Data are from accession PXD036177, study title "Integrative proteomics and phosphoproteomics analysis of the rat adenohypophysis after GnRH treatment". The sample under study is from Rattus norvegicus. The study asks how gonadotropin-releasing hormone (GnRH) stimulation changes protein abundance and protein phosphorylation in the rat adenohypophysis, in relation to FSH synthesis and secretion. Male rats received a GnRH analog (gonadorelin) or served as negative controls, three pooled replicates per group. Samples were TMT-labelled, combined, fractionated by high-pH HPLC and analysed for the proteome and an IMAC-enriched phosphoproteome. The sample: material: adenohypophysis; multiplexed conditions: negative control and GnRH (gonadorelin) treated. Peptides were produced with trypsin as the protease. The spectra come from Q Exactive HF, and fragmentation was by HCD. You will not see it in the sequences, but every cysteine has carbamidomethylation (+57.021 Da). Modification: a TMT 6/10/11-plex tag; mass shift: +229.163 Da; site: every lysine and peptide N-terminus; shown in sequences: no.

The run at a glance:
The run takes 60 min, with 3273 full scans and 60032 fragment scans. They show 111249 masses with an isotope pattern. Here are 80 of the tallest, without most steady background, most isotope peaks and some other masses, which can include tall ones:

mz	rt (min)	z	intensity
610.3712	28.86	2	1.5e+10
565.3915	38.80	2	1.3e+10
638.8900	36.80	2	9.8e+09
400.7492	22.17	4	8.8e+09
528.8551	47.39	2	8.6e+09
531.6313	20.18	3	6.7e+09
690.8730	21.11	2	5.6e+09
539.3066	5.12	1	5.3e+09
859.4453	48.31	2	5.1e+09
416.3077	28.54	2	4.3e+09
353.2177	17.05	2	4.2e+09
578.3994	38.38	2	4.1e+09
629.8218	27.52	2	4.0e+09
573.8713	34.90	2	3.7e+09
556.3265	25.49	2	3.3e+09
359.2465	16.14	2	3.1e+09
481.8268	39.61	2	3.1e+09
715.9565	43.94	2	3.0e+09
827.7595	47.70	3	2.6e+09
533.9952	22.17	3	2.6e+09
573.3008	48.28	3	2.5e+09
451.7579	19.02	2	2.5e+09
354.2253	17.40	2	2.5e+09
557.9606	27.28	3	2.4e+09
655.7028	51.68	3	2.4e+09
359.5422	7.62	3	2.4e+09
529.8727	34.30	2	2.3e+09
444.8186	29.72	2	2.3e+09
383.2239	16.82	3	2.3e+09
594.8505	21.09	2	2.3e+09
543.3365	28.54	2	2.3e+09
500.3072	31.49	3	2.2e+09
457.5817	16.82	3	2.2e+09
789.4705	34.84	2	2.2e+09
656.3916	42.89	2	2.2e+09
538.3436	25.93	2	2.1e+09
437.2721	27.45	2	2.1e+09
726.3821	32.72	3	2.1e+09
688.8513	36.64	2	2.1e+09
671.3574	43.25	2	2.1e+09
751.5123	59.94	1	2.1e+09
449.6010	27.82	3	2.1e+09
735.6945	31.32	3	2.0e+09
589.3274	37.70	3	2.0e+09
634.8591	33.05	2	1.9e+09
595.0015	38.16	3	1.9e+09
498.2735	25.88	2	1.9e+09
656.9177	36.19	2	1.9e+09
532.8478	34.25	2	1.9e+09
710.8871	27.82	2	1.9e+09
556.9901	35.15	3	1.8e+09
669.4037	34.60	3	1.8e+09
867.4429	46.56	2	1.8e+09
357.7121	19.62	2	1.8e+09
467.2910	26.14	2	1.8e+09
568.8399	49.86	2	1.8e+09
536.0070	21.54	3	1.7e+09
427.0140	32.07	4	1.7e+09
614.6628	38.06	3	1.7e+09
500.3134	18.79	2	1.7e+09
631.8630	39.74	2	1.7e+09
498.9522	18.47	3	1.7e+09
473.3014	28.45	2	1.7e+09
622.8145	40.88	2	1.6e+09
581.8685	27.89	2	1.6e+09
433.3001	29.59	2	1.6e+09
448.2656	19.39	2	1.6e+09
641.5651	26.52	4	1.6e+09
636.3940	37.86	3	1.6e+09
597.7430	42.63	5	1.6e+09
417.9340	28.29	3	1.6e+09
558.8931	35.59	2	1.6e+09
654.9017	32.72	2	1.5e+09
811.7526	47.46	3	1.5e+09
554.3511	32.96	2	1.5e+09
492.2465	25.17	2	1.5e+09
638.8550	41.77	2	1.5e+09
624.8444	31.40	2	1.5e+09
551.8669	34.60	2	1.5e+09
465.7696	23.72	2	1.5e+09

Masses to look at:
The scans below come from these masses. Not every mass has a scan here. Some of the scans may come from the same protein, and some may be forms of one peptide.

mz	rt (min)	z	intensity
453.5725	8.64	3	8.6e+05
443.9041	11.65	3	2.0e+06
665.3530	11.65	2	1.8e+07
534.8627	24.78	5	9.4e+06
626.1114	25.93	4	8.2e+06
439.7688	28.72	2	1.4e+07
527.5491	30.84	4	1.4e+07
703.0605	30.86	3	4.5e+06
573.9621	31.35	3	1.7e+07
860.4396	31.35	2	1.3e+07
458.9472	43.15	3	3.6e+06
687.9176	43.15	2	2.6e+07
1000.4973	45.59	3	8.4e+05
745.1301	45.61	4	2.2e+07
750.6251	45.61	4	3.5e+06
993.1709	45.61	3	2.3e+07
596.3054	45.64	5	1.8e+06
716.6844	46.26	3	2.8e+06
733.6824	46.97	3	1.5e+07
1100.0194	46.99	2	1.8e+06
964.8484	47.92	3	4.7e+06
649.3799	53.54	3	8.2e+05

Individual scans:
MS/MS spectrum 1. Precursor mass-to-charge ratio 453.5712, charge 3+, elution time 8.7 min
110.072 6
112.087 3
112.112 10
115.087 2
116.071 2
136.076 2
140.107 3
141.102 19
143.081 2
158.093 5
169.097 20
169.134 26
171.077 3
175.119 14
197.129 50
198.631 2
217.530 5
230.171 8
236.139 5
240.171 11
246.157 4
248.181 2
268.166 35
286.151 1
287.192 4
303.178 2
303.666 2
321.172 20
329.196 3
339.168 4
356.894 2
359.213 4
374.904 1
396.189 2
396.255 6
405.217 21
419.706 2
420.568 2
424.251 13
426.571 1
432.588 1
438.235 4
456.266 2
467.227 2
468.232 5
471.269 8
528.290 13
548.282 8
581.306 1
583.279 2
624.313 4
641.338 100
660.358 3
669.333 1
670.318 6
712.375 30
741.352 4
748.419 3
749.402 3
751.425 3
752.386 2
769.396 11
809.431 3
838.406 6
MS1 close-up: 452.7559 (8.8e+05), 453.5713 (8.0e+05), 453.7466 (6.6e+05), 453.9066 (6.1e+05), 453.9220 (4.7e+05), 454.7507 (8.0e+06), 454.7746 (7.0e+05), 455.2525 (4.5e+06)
Peptide: GHPPASGTSYR - 90%
Fragment annotation: 110.072 imm(H) | 112.087 imm(R-17) | 136.076 imm(Y) | 158.093 y1-17 | 175.119 y1 | 230.171 whole tag | 287.192 b1 | 396.255 a2 | 419.706 y8(2+) | 424.251 b2 | 468.232 y9(2+) | 583.279 y5 | 670.318 y6 | 741.352 y7 | 838.406 y8

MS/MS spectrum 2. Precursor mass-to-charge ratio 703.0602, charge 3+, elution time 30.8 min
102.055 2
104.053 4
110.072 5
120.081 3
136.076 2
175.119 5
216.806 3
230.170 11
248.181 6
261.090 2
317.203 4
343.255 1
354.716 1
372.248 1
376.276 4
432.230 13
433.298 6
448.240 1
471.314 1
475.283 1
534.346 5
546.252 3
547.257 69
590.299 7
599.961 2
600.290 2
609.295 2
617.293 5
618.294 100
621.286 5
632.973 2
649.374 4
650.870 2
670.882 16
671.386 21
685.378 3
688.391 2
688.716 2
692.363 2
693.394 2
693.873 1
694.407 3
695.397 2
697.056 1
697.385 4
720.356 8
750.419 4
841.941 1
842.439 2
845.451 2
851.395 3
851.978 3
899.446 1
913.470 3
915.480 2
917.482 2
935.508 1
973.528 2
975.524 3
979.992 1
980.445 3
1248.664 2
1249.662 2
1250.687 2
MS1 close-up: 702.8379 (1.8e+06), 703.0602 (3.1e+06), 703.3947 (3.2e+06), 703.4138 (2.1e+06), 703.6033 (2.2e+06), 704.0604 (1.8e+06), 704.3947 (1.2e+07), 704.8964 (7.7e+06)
Peptide: STPGLRPQHLSGLEMVR - 70% / another sequence or form - 30%
Fragment annotation: 102.055 imm(E) | 104.053 imm(M) | 110.072 imm(H) | 175.119 y1 | 230.170 whole tag | 317.203 b1 | 693.394 b11-18(2+) | 697.056 precursor-18(3+) | 697.385 precursor-17(3+) | 851.978 b14(2+) | 917.482 b15(2+) | 1248.664 y11-18 | 1249.662 y11-18 iso1

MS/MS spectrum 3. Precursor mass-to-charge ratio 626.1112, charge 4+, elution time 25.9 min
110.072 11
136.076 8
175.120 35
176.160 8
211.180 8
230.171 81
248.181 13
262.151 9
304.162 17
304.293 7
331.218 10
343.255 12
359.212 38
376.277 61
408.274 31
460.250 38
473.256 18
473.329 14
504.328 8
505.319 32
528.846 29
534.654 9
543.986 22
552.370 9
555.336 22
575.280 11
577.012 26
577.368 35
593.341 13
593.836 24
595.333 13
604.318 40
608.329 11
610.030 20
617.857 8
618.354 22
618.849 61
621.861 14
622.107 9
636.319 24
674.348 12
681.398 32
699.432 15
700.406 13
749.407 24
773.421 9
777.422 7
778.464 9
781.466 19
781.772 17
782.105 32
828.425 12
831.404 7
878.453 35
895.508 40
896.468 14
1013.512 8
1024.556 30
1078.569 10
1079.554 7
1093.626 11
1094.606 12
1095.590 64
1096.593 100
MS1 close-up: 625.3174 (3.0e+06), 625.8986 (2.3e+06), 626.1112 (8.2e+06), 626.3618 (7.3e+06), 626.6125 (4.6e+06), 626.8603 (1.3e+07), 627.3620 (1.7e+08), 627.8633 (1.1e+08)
Peptide: SDKKPQEEVVVDGVER - 99%
Fragment annotation: 175.120 y1 | 230.171 whole tag | 304.162 y2 | 460.250 y4 | 543.986 b8(3+) | 575.280 y5 | 577.012 b9(3+) | 610.030 b10(3+) | 674.348 y6 | 681.398 b12(3+) | 700.406 b13(3+) | 773.421 y7

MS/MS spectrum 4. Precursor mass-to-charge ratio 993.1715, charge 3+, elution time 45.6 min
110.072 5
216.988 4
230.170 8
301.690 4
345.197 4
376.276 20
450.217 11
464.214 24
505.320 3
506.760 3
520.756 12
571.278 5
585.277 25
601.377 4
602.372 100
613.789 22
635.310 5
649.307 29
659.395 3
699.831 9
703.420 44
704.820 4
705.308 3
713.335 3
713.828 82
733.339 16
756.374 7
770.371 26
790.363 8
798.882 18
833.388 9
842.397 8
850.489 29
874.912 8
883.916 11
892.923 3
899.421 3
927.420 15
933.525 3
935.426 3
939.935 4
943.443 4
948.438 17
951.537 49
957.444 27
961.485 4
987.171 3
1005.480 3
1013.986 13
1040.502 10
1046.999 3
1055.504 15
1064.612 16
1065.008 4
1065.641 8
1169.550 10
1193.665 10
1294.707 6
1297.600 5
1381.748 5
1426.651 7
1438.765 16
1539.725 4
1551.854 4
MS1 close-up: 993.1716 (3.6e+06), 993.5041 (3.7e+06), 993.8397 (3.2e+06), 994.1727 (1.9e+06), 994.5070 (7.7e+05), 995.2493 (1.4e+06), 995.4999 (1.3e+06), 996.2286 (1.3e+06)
Peptide: DLCDGHLEGAEIGSTEITFTPEK - 99%
Fragment annotation: 110.072 imm(H) | 230.170 whole tag | 301.690 y3(2+) | 345.197 b1 | 376.276 y1 | 464.214 b6(2+) | 505.320 y2 | 520.756 b7(2+) | 585.277 b8(2+) | 602.372 y3 | 613.789 b9(2+) | 649.307 b10(2+) | 703.420 y4 | 704.820 b11-18(2+) | 713.828 b11(2+) | 733.339 b4 | 770.371 b12(2+) | 790.363 b5 | 798.882 b13(2+) | 833.388 b14-18(2+) | 842.397 b14(2+) | 850.489 y5 | 883.916 b15-18(2+) | 892.923 b15(2+) | 899.421 a6 | 927.420 b6 | 933.525 y6-18 | 948.438 b16-18(2+) | 951.537 y6 | 957.444 b16(2+) | 987.171 precursor-18(3+) | 1013.986 b17(2+) | 1040.502 b7 | 1055.504 b18-18(2+) | 1064.612 y7 | 1169.550 b8 | 1193.665 y8 | 1294.707 y9 | 1297.600 b10 | 1381.748 y10 | 1426.651 b11 | 1438.765 y11 | 1539.725 b12 | 1551.854 y12

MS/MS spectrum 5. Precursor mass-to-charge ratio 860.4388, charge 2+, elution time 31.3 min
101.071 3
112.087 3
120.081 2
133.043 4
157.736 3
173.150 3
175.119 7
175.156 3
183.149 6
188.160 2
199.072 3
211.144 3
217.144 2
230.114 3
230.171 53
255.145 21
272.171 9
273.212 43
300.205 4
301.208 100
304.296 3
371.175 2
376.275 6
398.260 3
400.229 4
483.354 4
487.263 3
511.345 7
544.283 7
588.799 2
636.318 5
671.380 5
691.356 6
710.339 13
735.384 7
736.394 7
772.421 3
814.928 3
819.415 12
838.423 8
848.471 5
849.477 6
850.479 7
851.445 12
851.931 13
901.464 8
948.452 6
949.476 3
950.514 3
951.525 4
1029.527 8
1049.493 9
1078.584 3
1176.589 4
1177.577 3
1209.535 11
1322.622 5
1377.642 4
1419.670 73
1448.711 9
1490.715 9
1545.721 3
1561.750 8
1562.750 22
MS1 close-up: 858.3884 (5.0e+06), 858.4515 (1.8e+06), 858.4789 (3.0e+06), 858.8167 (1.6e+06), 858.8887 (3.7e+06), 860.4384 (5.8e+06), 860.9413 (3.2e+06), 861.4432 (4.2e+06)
Peptide: APLCTEQFGSGAPR - 99%
Fragment annotation: 101.071 imm(Q) | 112.087 imm(R-17) | 120.081 imm(F) | 133.043 imm(C(cam)) | 175.119 y1 | 183.149 int. PL-28 | 211.144 int. PL | 230.171 whole tag | 255.145 y2-17 | 272.171 y2 | 273.212 a1 | 301.208 b1 | 371.175 int. PLC | 398.260 b2 | 400.229 y4 | 483.354 a3 | 487.263 y5 | 511.345 b3 | 544.283 y6 | 671.380 b4 | 691.356 y7 | 710.339 y13(2+) | 772.421 b5 | 819.415 y8 | 851.445 precursor-18(2+) | 851.931 precursor-17(2+) | 901.464 b6 | 948.452 y9 | 1029.527 b7 | 1049.493 y10 | 1176.589 b8 | 1209.535 y11 | 1322.622 y12 | 1419.670 y13 | 1448.711 b12

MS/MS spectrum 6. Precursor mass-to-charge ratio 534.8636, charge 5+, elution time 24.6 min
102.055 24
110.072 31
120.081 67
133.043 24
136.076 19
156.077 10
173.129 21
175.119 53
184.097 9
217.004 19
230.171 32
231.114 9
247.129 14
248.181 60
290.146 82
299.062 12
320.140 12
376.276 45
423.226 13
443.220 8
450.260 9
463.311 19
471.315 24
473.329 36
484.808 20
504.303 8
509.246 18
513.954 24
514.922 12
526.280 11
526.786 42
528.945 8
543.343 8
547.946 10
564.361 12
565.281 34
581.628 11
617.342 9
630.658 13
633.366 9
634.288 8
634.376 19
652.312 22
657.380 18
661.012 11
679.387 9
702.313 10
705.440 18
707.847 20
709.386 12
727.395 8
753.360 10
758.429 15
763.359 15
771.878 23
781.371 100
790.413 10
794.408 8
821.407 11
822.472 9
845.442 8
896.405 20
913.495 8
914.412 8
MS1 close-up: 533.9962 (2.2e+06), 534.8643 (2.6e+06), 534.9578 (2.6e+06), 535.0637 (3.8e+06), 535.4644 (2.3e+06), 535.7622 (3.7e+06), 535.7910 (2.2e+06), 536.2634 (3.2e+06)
Peptide: no peptide assigned

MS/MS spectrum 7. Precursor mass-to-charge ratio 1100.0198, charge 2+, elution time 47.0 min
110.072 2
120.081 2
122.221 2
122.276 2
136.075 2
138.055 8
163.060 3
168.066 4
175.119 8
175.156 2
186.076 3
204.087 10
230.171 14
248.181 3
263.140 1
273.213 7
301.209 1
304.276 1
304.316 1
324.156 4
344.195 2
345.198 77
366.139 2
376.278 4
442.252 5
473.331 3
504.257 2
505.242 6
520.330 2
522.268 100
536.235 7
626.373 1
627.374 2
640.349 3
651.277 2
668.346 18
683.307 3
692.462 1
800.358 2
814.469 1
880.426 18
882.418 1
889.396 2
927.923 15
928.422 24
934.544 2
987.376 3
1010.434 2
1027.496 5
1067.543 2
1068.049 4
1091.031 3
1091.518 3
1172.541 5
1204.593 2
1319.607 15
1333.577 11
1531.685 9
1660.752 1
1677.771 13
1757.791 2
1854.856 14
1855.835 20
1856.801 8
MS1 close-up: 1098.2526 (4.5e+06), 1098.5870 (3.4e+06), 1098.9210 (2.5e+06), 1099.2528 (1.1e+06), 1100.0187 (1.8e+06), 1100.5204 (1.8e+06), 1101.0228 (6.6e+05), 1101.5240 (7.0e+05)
Peptide: DPPEPDFPFQYDPSYR - 99%
Fragment annotation: 120.081 imm(F) | 136.075 imm(Y) | 175.119 y1 | 230.171 whole tag | 324.156 int. PPE | 345.198 b1 | 442.252 b2 | 504.257 y4-18 | 505.242 y4-17 | 522.268 y4 | 536.235 int. PPEPD | 640.349 a4 | 651.277 int. PFQYD | 668.346 b4 | 683.307 int. PPEPDF | 800.358 y6 | 880.426 b6 | 927.923 y15(2+) | 928.422 y7 | 1027.496 b7 | 1172.541 y9 | 1319.607 y10 | 1531.685 y12 | 1677.771 b12 | 1757.791 y14 | 1854.856 y15

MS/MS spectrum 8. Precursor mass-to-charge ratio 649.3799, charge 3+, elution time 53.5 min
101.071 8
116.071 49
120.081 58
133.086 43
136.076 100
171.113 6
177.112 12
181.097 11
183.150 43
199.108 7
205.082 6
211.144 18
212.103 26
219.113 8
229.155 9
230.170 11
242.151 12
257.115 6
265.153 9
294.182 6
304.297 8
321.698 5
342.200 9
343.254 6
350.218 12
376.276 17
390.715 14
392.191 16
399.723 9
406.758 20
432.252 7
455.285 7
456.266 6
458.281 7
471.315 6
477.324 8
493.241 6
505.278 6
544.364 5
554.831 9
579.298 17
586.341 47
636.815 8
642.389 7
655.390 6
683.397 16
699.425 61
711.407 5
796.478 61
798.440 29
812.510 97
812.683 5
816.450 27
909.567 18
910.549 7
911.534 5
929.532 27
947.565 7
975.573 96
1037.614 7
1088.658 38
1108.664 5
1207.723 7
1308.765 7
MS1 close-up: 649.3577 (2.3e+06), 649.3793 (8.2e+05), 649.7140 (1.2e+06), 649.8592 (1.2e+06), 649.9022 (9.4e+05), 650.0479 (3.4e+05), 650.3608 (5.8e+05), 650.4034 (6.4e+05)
Peptide: IQDPLLQAVTPNPTLP - 99%
Fragment annotation: 101.071 imm(Q) | 116.071 y1 | 211.144 y2-18 | 229.155 y2 | 230.170 whole tag | 343.254 b1 | 471.315 b2 | 586.341 b3 | 683.397 b4 | 796.478 b5 | 909.567 b6 | 1037.614 b7 | 1108.664 b8 | 1207.723 b9 | 1308.765 b10

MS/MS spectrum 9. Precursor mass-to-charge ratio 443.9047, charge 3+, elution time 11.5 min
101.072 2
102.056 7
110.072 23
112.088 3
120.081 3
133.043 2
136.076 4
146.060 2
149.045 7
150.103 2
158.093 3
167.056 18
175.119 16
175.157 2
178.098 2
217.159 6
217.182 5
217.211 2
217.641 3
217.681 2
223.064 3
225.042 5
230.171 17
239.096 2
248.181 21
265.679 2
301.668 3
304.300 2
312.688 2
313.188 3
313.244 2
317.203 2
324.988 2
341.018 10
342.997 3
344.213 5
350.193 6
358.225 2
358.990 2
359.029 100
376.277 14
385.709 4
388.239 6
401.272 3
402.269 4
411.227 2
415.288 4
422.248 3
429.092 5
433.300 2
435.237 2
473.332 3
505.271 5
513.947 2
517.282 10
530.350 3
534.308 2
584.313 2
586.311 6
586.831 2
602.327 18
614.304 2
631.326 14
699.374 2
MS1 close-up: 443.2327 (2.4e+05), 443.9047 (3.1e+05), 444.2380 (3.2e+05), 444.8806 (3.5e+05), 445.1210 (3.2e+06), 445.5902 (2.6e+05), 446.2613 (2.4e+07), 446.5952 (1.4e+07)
Peptide: SAENPPSGSVR - 99%
Fragment annotation: 102.056 imm(E) | 112.088 imm(R-17) | 158.093 y1-17 | 175.119 y1 | 230.171 whole tag | 301.668 y6(2+) | 317.203 b1 | 350.193 y7(2+) | 388.239 b2 | 505.271 y5 | 517.282 b3 | 584.313 y6-18 | 602.327 y6 | 614.304 b4-17 | 631.326 b4 | 699.374 y7

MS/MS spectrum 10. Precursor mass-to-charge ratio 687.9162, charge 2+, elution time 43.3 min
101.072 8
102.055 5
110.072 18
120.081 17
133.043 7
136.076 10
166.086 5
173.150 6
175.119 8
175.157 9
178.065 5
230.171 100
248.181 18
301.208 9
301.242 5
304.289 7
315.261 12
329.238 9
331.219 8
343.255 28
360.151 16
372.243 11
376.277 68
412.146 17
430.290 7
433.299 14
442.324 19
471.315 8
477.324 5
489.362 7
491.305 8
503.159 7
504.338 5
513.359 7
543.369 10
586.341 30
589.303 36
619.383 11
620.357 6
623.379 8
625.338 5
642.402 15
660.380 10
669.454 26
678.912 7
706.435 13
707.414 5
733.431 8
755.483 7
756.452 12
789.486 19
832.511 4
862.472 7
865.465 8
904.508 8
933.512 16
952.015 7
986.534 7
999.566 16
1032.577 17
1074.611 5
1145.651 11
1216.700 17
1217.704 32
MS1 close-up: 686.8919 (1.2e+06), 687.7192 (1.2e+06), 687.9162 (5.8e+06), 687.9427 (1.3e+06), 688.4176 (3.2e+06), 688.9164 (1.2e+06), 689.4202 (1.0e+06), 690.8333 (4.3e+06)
Peptide: IVAELEDK - 99%
Fragment annotation: 102.055 imm(E) | 230.171 whole tag | 315.261 a1 | 343.255 b1 | 376.277 y1 | 442.324 b2 | 491.305 y2 | 513.359 b3 | 620.357 y3 | 642.402 b4 | 678.912 precursor-18(2+) | 733.431 y4 | 755.483 b5 | 862.472 y5 | 933.512 y6 | 999.566 b7 | 1032.577 y7

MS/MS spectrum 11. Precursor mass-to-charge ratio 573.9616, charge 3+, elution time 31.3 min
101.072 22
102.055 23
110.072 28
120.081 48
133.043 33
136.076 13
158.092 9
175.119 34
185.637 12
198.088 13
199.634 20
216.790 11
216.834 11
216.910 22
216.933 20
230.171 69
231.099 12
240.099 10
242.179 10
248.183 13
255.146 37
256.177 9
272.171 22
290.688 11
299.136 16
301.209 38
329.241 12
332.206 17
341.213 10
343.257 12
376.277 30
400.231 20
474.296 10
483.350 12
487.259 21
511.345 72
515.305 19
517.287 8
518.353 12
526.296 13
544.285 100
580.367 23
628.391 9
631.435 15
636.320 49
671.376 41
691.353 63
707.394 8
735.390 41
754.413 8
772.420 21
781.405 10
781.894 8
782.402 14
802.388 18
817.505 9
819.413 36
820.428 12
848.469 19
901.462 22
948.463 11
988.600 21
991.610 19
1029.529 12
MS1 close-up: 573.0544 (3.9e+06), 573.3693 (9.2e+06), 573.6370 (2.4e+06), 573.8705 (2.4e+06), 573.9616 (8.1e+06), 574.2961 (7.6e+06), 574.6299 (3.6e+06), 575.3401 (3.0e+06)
The same neutral mass as scan 5, at another charge and at about the same time. Recurring here: scan 5's y1, y2, y4, y5, y6, y7, y8 and y9.
Peptide: APLCTEQFGSGAPR - 99%
Fragment annotation: 101.072 imm(Q) | 102.055 imm(E) | 120.081 imm(F) | 133.043 imm(C(cam)) | 158.092 y1-17 | 175.119 y1 | 230.171 whole tag | 231.099 int. TE | 255.146 y2-17 | 272.171 y2 | 301.209 b1 | 400.231 y4 | 483.350 a3 | 487.259 y5 | 511.345 b3 | 544.285 y6 | 671.376 b4 | 691.353 y7 | 754.413 b5-18 | 772.420 b5 | 802.388 y8-17 | 819.413 y8 | 901.462 b6 | 948.463 y9 | 1029.529 b7

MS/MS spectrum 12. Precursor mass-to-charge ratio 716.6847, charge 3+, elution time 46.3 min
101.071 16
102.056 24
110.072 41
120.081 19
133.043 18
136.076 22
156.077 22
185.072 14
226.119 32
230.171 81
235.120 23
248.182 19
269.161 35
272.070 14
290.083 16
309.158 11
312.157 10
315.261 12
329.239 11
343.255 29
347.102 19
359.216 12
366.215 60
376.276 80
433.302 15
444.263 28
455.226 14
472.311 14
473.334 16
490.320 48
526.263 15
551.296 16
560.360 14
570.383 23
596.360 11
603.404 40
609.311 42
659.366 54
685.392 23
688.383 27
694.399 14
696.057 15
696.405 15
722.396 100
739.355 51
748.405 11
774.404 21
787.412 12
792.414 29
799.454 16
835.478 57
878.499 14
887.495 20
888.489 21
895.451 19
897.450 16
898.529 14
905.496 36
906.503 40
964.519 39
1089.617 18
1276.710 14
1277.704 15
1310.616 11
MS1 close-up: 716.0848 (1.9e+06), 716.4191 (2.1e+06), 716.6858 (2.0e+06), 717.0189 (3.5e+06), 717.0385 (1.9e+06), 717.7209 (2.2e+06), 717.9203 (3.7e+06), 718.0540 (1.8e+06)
Peptide: DTYIIECEGVGMANPHL - 99%
Fragment annotation: 102.056 imm(E) | 110.072 imm(H) | 133.043 imm(C(cam)) | 136.076 imm(Y) | 230.171 whole tag | 269.161 y2 | 347.102 int. CEG | 366.215 y3 | 551.296 y5 | 609.311 b3 | 694.399 a4 | 722.396 b4 | 739.355 y7 | 835.478 b5 | 895.451 y9 | 964.519 b6 | 1310.616 b9

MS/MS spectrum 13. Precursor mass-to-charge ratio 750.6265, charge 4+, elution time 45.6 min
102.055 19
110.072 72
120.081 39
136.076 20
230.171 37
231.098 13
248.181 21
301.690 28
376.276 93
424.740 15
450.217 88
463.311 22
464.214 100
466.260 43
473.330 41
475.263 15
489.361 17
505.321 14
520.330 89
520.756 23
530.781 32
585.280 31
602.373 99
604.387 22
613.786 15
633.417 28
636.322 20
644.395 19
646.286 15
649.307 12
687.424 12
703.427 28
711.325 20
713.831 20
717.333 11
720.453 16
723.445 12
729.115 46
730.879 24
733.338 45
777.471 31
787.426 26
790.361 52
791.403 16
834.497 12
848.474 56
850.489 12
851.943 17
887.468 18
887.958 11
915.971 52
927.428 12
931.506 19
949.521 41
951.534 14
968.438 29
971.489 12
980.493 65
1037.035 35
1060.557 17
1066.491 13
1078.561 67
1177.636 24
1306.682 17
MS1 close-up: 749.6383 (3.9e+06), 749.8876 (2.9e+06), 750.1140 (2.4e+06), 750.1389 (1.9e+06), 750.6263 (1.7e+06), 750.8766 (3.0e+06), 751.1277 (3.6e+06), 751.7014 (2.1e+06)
Against scan 4, the neutral mass is about 21.98 Da heavier. Shared peaks include that scan's b11(2+), y1, y2, y3, y3(2+), y4, y5 and y6. Shifted by that mass, divided by the ion's charge: that scan's b16(2+) to 968.438.
Peptide: DLCDGHLEGAEIGSTEITFTPEK with a sodium ion in place of a proton (+21.982 Da); the site is not settled - 90%
Fragment annotation: 102.055 imm(E) | 110.072 imm(H) | 120.081 imm(F) | 230.171 whole tag | 301.690 y3(2+) | 376.276 y1 | 464.214 b6(2+) | 505.321 y2 | 520.756 b7(2+) | 585.280 b8(2+) | 602.373 y3 | 613.786 b9(2+) | 649.307 b10(2+) | 703.427 y4 | 713.831 b11(2+) | 730.879 y11(2+) | 733.338 b4 | 787.426 y12(2+) | 790.361 b5 | 850.489 y5 | 851.943 y13(2+) | 887.468 y14(2+) | 915.971 y15(2+) | 927.428 b6 | 951.534 y6 | 968.438 b16(2+) | 971.489 y16-18(2+) | 980.493 y16(2+) | 1037.035 y17(2+) | 1066.491 b18-18(2+)

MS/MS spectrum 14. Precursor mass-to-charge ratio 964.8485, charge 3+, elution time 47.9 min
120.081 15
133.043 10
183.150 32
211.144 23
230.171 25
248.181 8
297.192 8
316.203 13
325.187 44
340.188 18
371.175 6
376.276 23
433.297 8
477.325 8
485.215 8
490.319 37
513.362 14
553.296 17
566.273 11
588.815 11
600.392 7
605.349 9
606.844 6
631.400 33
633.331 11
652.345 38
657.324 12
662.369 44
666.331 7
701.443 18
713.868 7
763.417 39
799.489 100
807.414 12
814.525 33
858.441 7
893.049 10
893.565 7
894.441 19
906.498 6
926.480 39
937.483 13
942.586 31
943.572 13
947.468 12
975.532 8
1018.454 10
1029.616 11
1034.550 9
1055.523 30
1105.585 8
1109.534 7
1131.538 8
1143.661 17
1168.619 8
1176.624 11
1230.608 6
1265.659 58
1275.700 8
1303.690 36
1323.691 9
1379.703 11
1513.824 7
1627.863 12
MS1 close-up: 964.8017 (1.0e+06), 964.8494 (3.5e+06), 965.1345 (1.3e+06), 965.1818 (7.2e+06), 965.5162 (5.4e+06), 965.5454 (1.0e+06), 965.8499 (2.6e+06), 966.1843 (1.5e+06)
Peptide: LGISTIQSNCPLNPIEYTGDNK - 99%
Fragment annotation: 133.043 imm(C(cam)) | 183.150 int. PL-28 | 211.144 int. PL | 230.171 whole tag | 325.187 int. PLN | 340.188 int. PIE | 371.175 int. CPL | 376.276 y1 | 485.215 int. NCPL | 490.319 y2 | 513.362 b3 | 600.392 b4 | 605.349 y3 | 633.331 y9(2+) | 662.369 y4 | 701.443 b5 | 763.417 y5 | 814.525 b6 | 926.480 y6 | 942.586 b7 | 1029.616 b8 | 1055.523 y7 | 1143.661 b9 | 1265.659 y9 | 1275.700 a10 | 1303.690 b10 | 1379.703 y10 | 1513.824 b12 | 1627.863 b13

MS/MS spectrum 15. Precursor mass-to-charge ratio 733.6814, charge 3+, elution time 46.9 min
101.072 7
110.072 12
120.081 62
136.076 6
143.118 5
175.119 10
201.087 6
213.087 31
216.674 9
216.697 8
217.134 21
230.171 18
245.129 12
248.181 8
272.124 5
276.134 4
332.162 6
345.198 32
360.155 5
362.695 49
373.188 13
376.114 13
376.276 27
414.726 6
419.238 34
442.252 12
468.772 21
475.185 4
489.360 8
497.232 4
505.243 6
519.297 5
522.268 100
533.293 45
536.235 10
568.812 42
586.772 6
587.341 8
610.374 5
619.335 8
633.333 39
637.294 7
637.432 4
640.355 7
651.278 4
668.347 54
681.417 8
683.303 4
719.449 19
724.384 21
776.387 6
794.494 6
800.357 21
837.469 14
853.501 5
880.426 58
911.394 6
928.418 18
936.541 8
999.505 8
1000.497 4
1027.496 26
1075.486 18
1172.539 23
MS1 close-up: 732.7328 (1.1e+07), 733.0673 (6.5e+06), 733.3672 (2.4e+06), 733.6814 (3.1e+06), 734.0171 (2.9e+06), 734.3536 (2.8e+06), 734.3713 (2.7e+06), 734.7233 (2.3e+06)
The same neutral mass as scan 7, in a different charge state and at about the same time. The peaks in common include that scan's b4, b6, b7, y1, y4, y6, y7 and y9.
Peptide: DPPEPDFPFQYDPSYR - 99%
Fragment annotation: 101.072 imm(Q) | 120.081 imm(F) | 136.076 imm(Y) | 175.119 y1 | 213.087 int. PD | 217.134 int. FP-28 | 230.171 whole tag | 245.129 int. FP | 276.134 int. FQ | 345.198 b1 | 360.155 int. PDF | 373.188 int. PFQ | 442.252 b2 | 505.243 y4-17 | 522.268 y4 | 536.235 int. PPEPD | 586.772 y9(2+) | 637.294 y5 | 640.355 a4 | 651.278 int. PFQYD | 668.347 b4 | 683.303 int. PPEPDF | 800.357 y6 | 880.426 b6 | 911.394 y7-17 | 928.418 y7 | 999.505 a7 | 1027.496 b7 | 1075.486 y8 | 1172.539 y9

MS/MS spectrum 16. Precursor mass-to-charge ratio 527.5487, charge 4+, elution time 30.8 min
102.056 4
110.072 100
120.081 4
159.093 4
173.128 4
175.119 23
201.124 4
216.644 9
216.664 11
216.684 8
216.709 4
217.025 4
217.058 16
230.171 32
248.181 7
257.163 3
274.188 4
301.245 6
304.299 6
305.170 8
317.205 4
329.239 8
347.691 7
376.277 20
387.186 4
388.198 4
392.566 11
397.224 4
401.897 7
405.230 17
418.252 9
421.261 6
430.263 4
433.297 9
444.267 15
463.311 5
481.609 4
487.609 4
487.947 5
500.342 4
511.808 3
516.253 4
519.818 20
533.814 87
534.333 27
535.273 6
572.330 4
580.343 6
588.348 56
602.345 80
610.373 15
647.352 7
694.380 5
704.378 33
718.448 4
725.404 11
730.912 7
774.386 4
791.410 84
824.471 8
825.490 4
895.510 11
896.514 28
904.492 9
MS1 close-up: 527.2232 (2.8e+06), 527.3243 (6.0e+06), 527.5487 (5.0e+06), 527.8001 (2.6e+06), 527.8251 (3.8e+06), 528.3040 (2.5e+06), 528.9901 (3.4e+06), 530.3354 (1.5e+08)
Peptide: STPGLRPQHLSGLEMVR - 99%
Fragment annotation: 102.056 imm(E) | 110.072 imm(H) | 173.128 int. LS-28 | 175.119 y1 | 201.124 int. LS | 230.171 whole tag | 257.163 y2-17 | 274.188 y2 | 317.205 b1 | 387.186 int. SGLE | 388.198 y3-17 | 401.897 b9(3+) | 405.230 y3 | 418.252 b2 | 421.261 b6(2+) | 487.609 b12(3+) | 487.947 b12(3+) iso1 | 516.253 y4-18 | 533.814 b8(2+) | 572.330 b4 | 602.345 b9(2+) | 647.352 y5 | 704.378 y6 | 730.912 b12(2+) | 774.386 y7-17 | 791.410 y7 | 824.471 b6-17 | 904.492 y8

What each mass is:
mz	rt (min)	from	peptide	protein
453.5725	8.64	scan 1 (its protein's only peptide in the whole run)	GHPPASGTSYR	Hap1 (rests on one peptide)
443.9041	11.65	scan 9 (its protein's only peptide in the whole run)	SAENPPSGSVR	Morf4l2 (rests on one peptide)
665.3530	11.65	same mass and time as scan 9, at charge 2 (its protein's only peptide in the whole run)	SAENPPSGSVR	Morf4l2 (rests on one peptide)
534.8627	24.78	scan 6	unknown	-
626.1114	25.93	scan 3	SDKKPQEEVVVDGVER	Gprasp2
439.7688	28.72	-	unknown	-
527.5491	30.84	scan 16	STPGLRPQHLSGLEMVR	Rtca
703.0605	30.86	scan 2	STPGLRPQHLSGLEMVR (uncertain)	Rtca, if the peptide is right
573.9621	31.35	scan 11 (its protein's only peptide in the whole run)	APLCTEQFGSGAPR	Rusf1 (rests on one peptide)
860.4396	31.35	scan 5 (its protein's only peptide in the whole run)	APLCTEQFGSGAPR	Rusf1 (rests on one peptide)
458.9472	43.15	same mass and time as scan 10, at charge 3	IVAELEDK	Vwa5al1
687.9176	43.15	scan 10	IVAELEDK	Vwa5al1
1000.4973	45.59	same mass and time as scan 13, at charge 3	DLCDGHLEGAEIGSTEITFTPEK with a sodium ion in place of a proton (+21.982 Da) (unlocalised)	Rtca
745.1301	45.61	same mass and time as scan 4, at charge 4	DLCDGHLEGAEIGSTEITFTPEK	Rtca
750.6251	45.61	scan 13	DLCDGHLEGAEIGSTEITFTPEK and a sodium ion in place of a proton (+21.982 Da), position not fixed by the fragments	Rtca
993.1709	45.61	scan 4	DLCDGHLEGAEIGSTEITFTPEK	Rtca
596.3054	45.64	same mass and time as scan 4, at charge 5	DLCDGHLEGAEIGSTEITFTPEK	Rtca
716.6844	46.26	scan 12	DTYIIECEGVGMANPHL	Rtca
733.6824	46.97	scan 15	DPPEPDFPFQYDPSYR	Gprasp2
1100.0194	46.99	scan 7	DPPEPDFPFQYDPSYR	Gprasp2
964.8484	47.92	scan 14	LGISTIQSNCPLNPIEYTGDNK	Vwa5al1
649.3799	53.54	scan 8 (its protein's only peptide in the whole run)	IQDPLLQAVTPNPTLP	Mettl1 (rests on one peptide)

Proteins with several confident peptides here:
- Scans 3, 7 and 15: 2 peptides of G protein-coupled receptor associated sorting protein 2 (Gprasp2, D4A542). These scans cover residues 14-29 and 547-562 of its 836 residues.
- Scans 4, 12, 13 and 16: 3 peptides of RNA 3'-terminal phosphate cyclase (Rtca, A0A8I6AF49). These scans cover residues 44-83 and 350-366 of its 366 residues. Scan 2 may belong here too.
- Scans 10 and 14: 2 peptides of von Willebrand factor A domain-containing protein 5A (Vwa5al1, D4A1U8). These scans cover residues 190-197 and 307-328 of its 915 residues.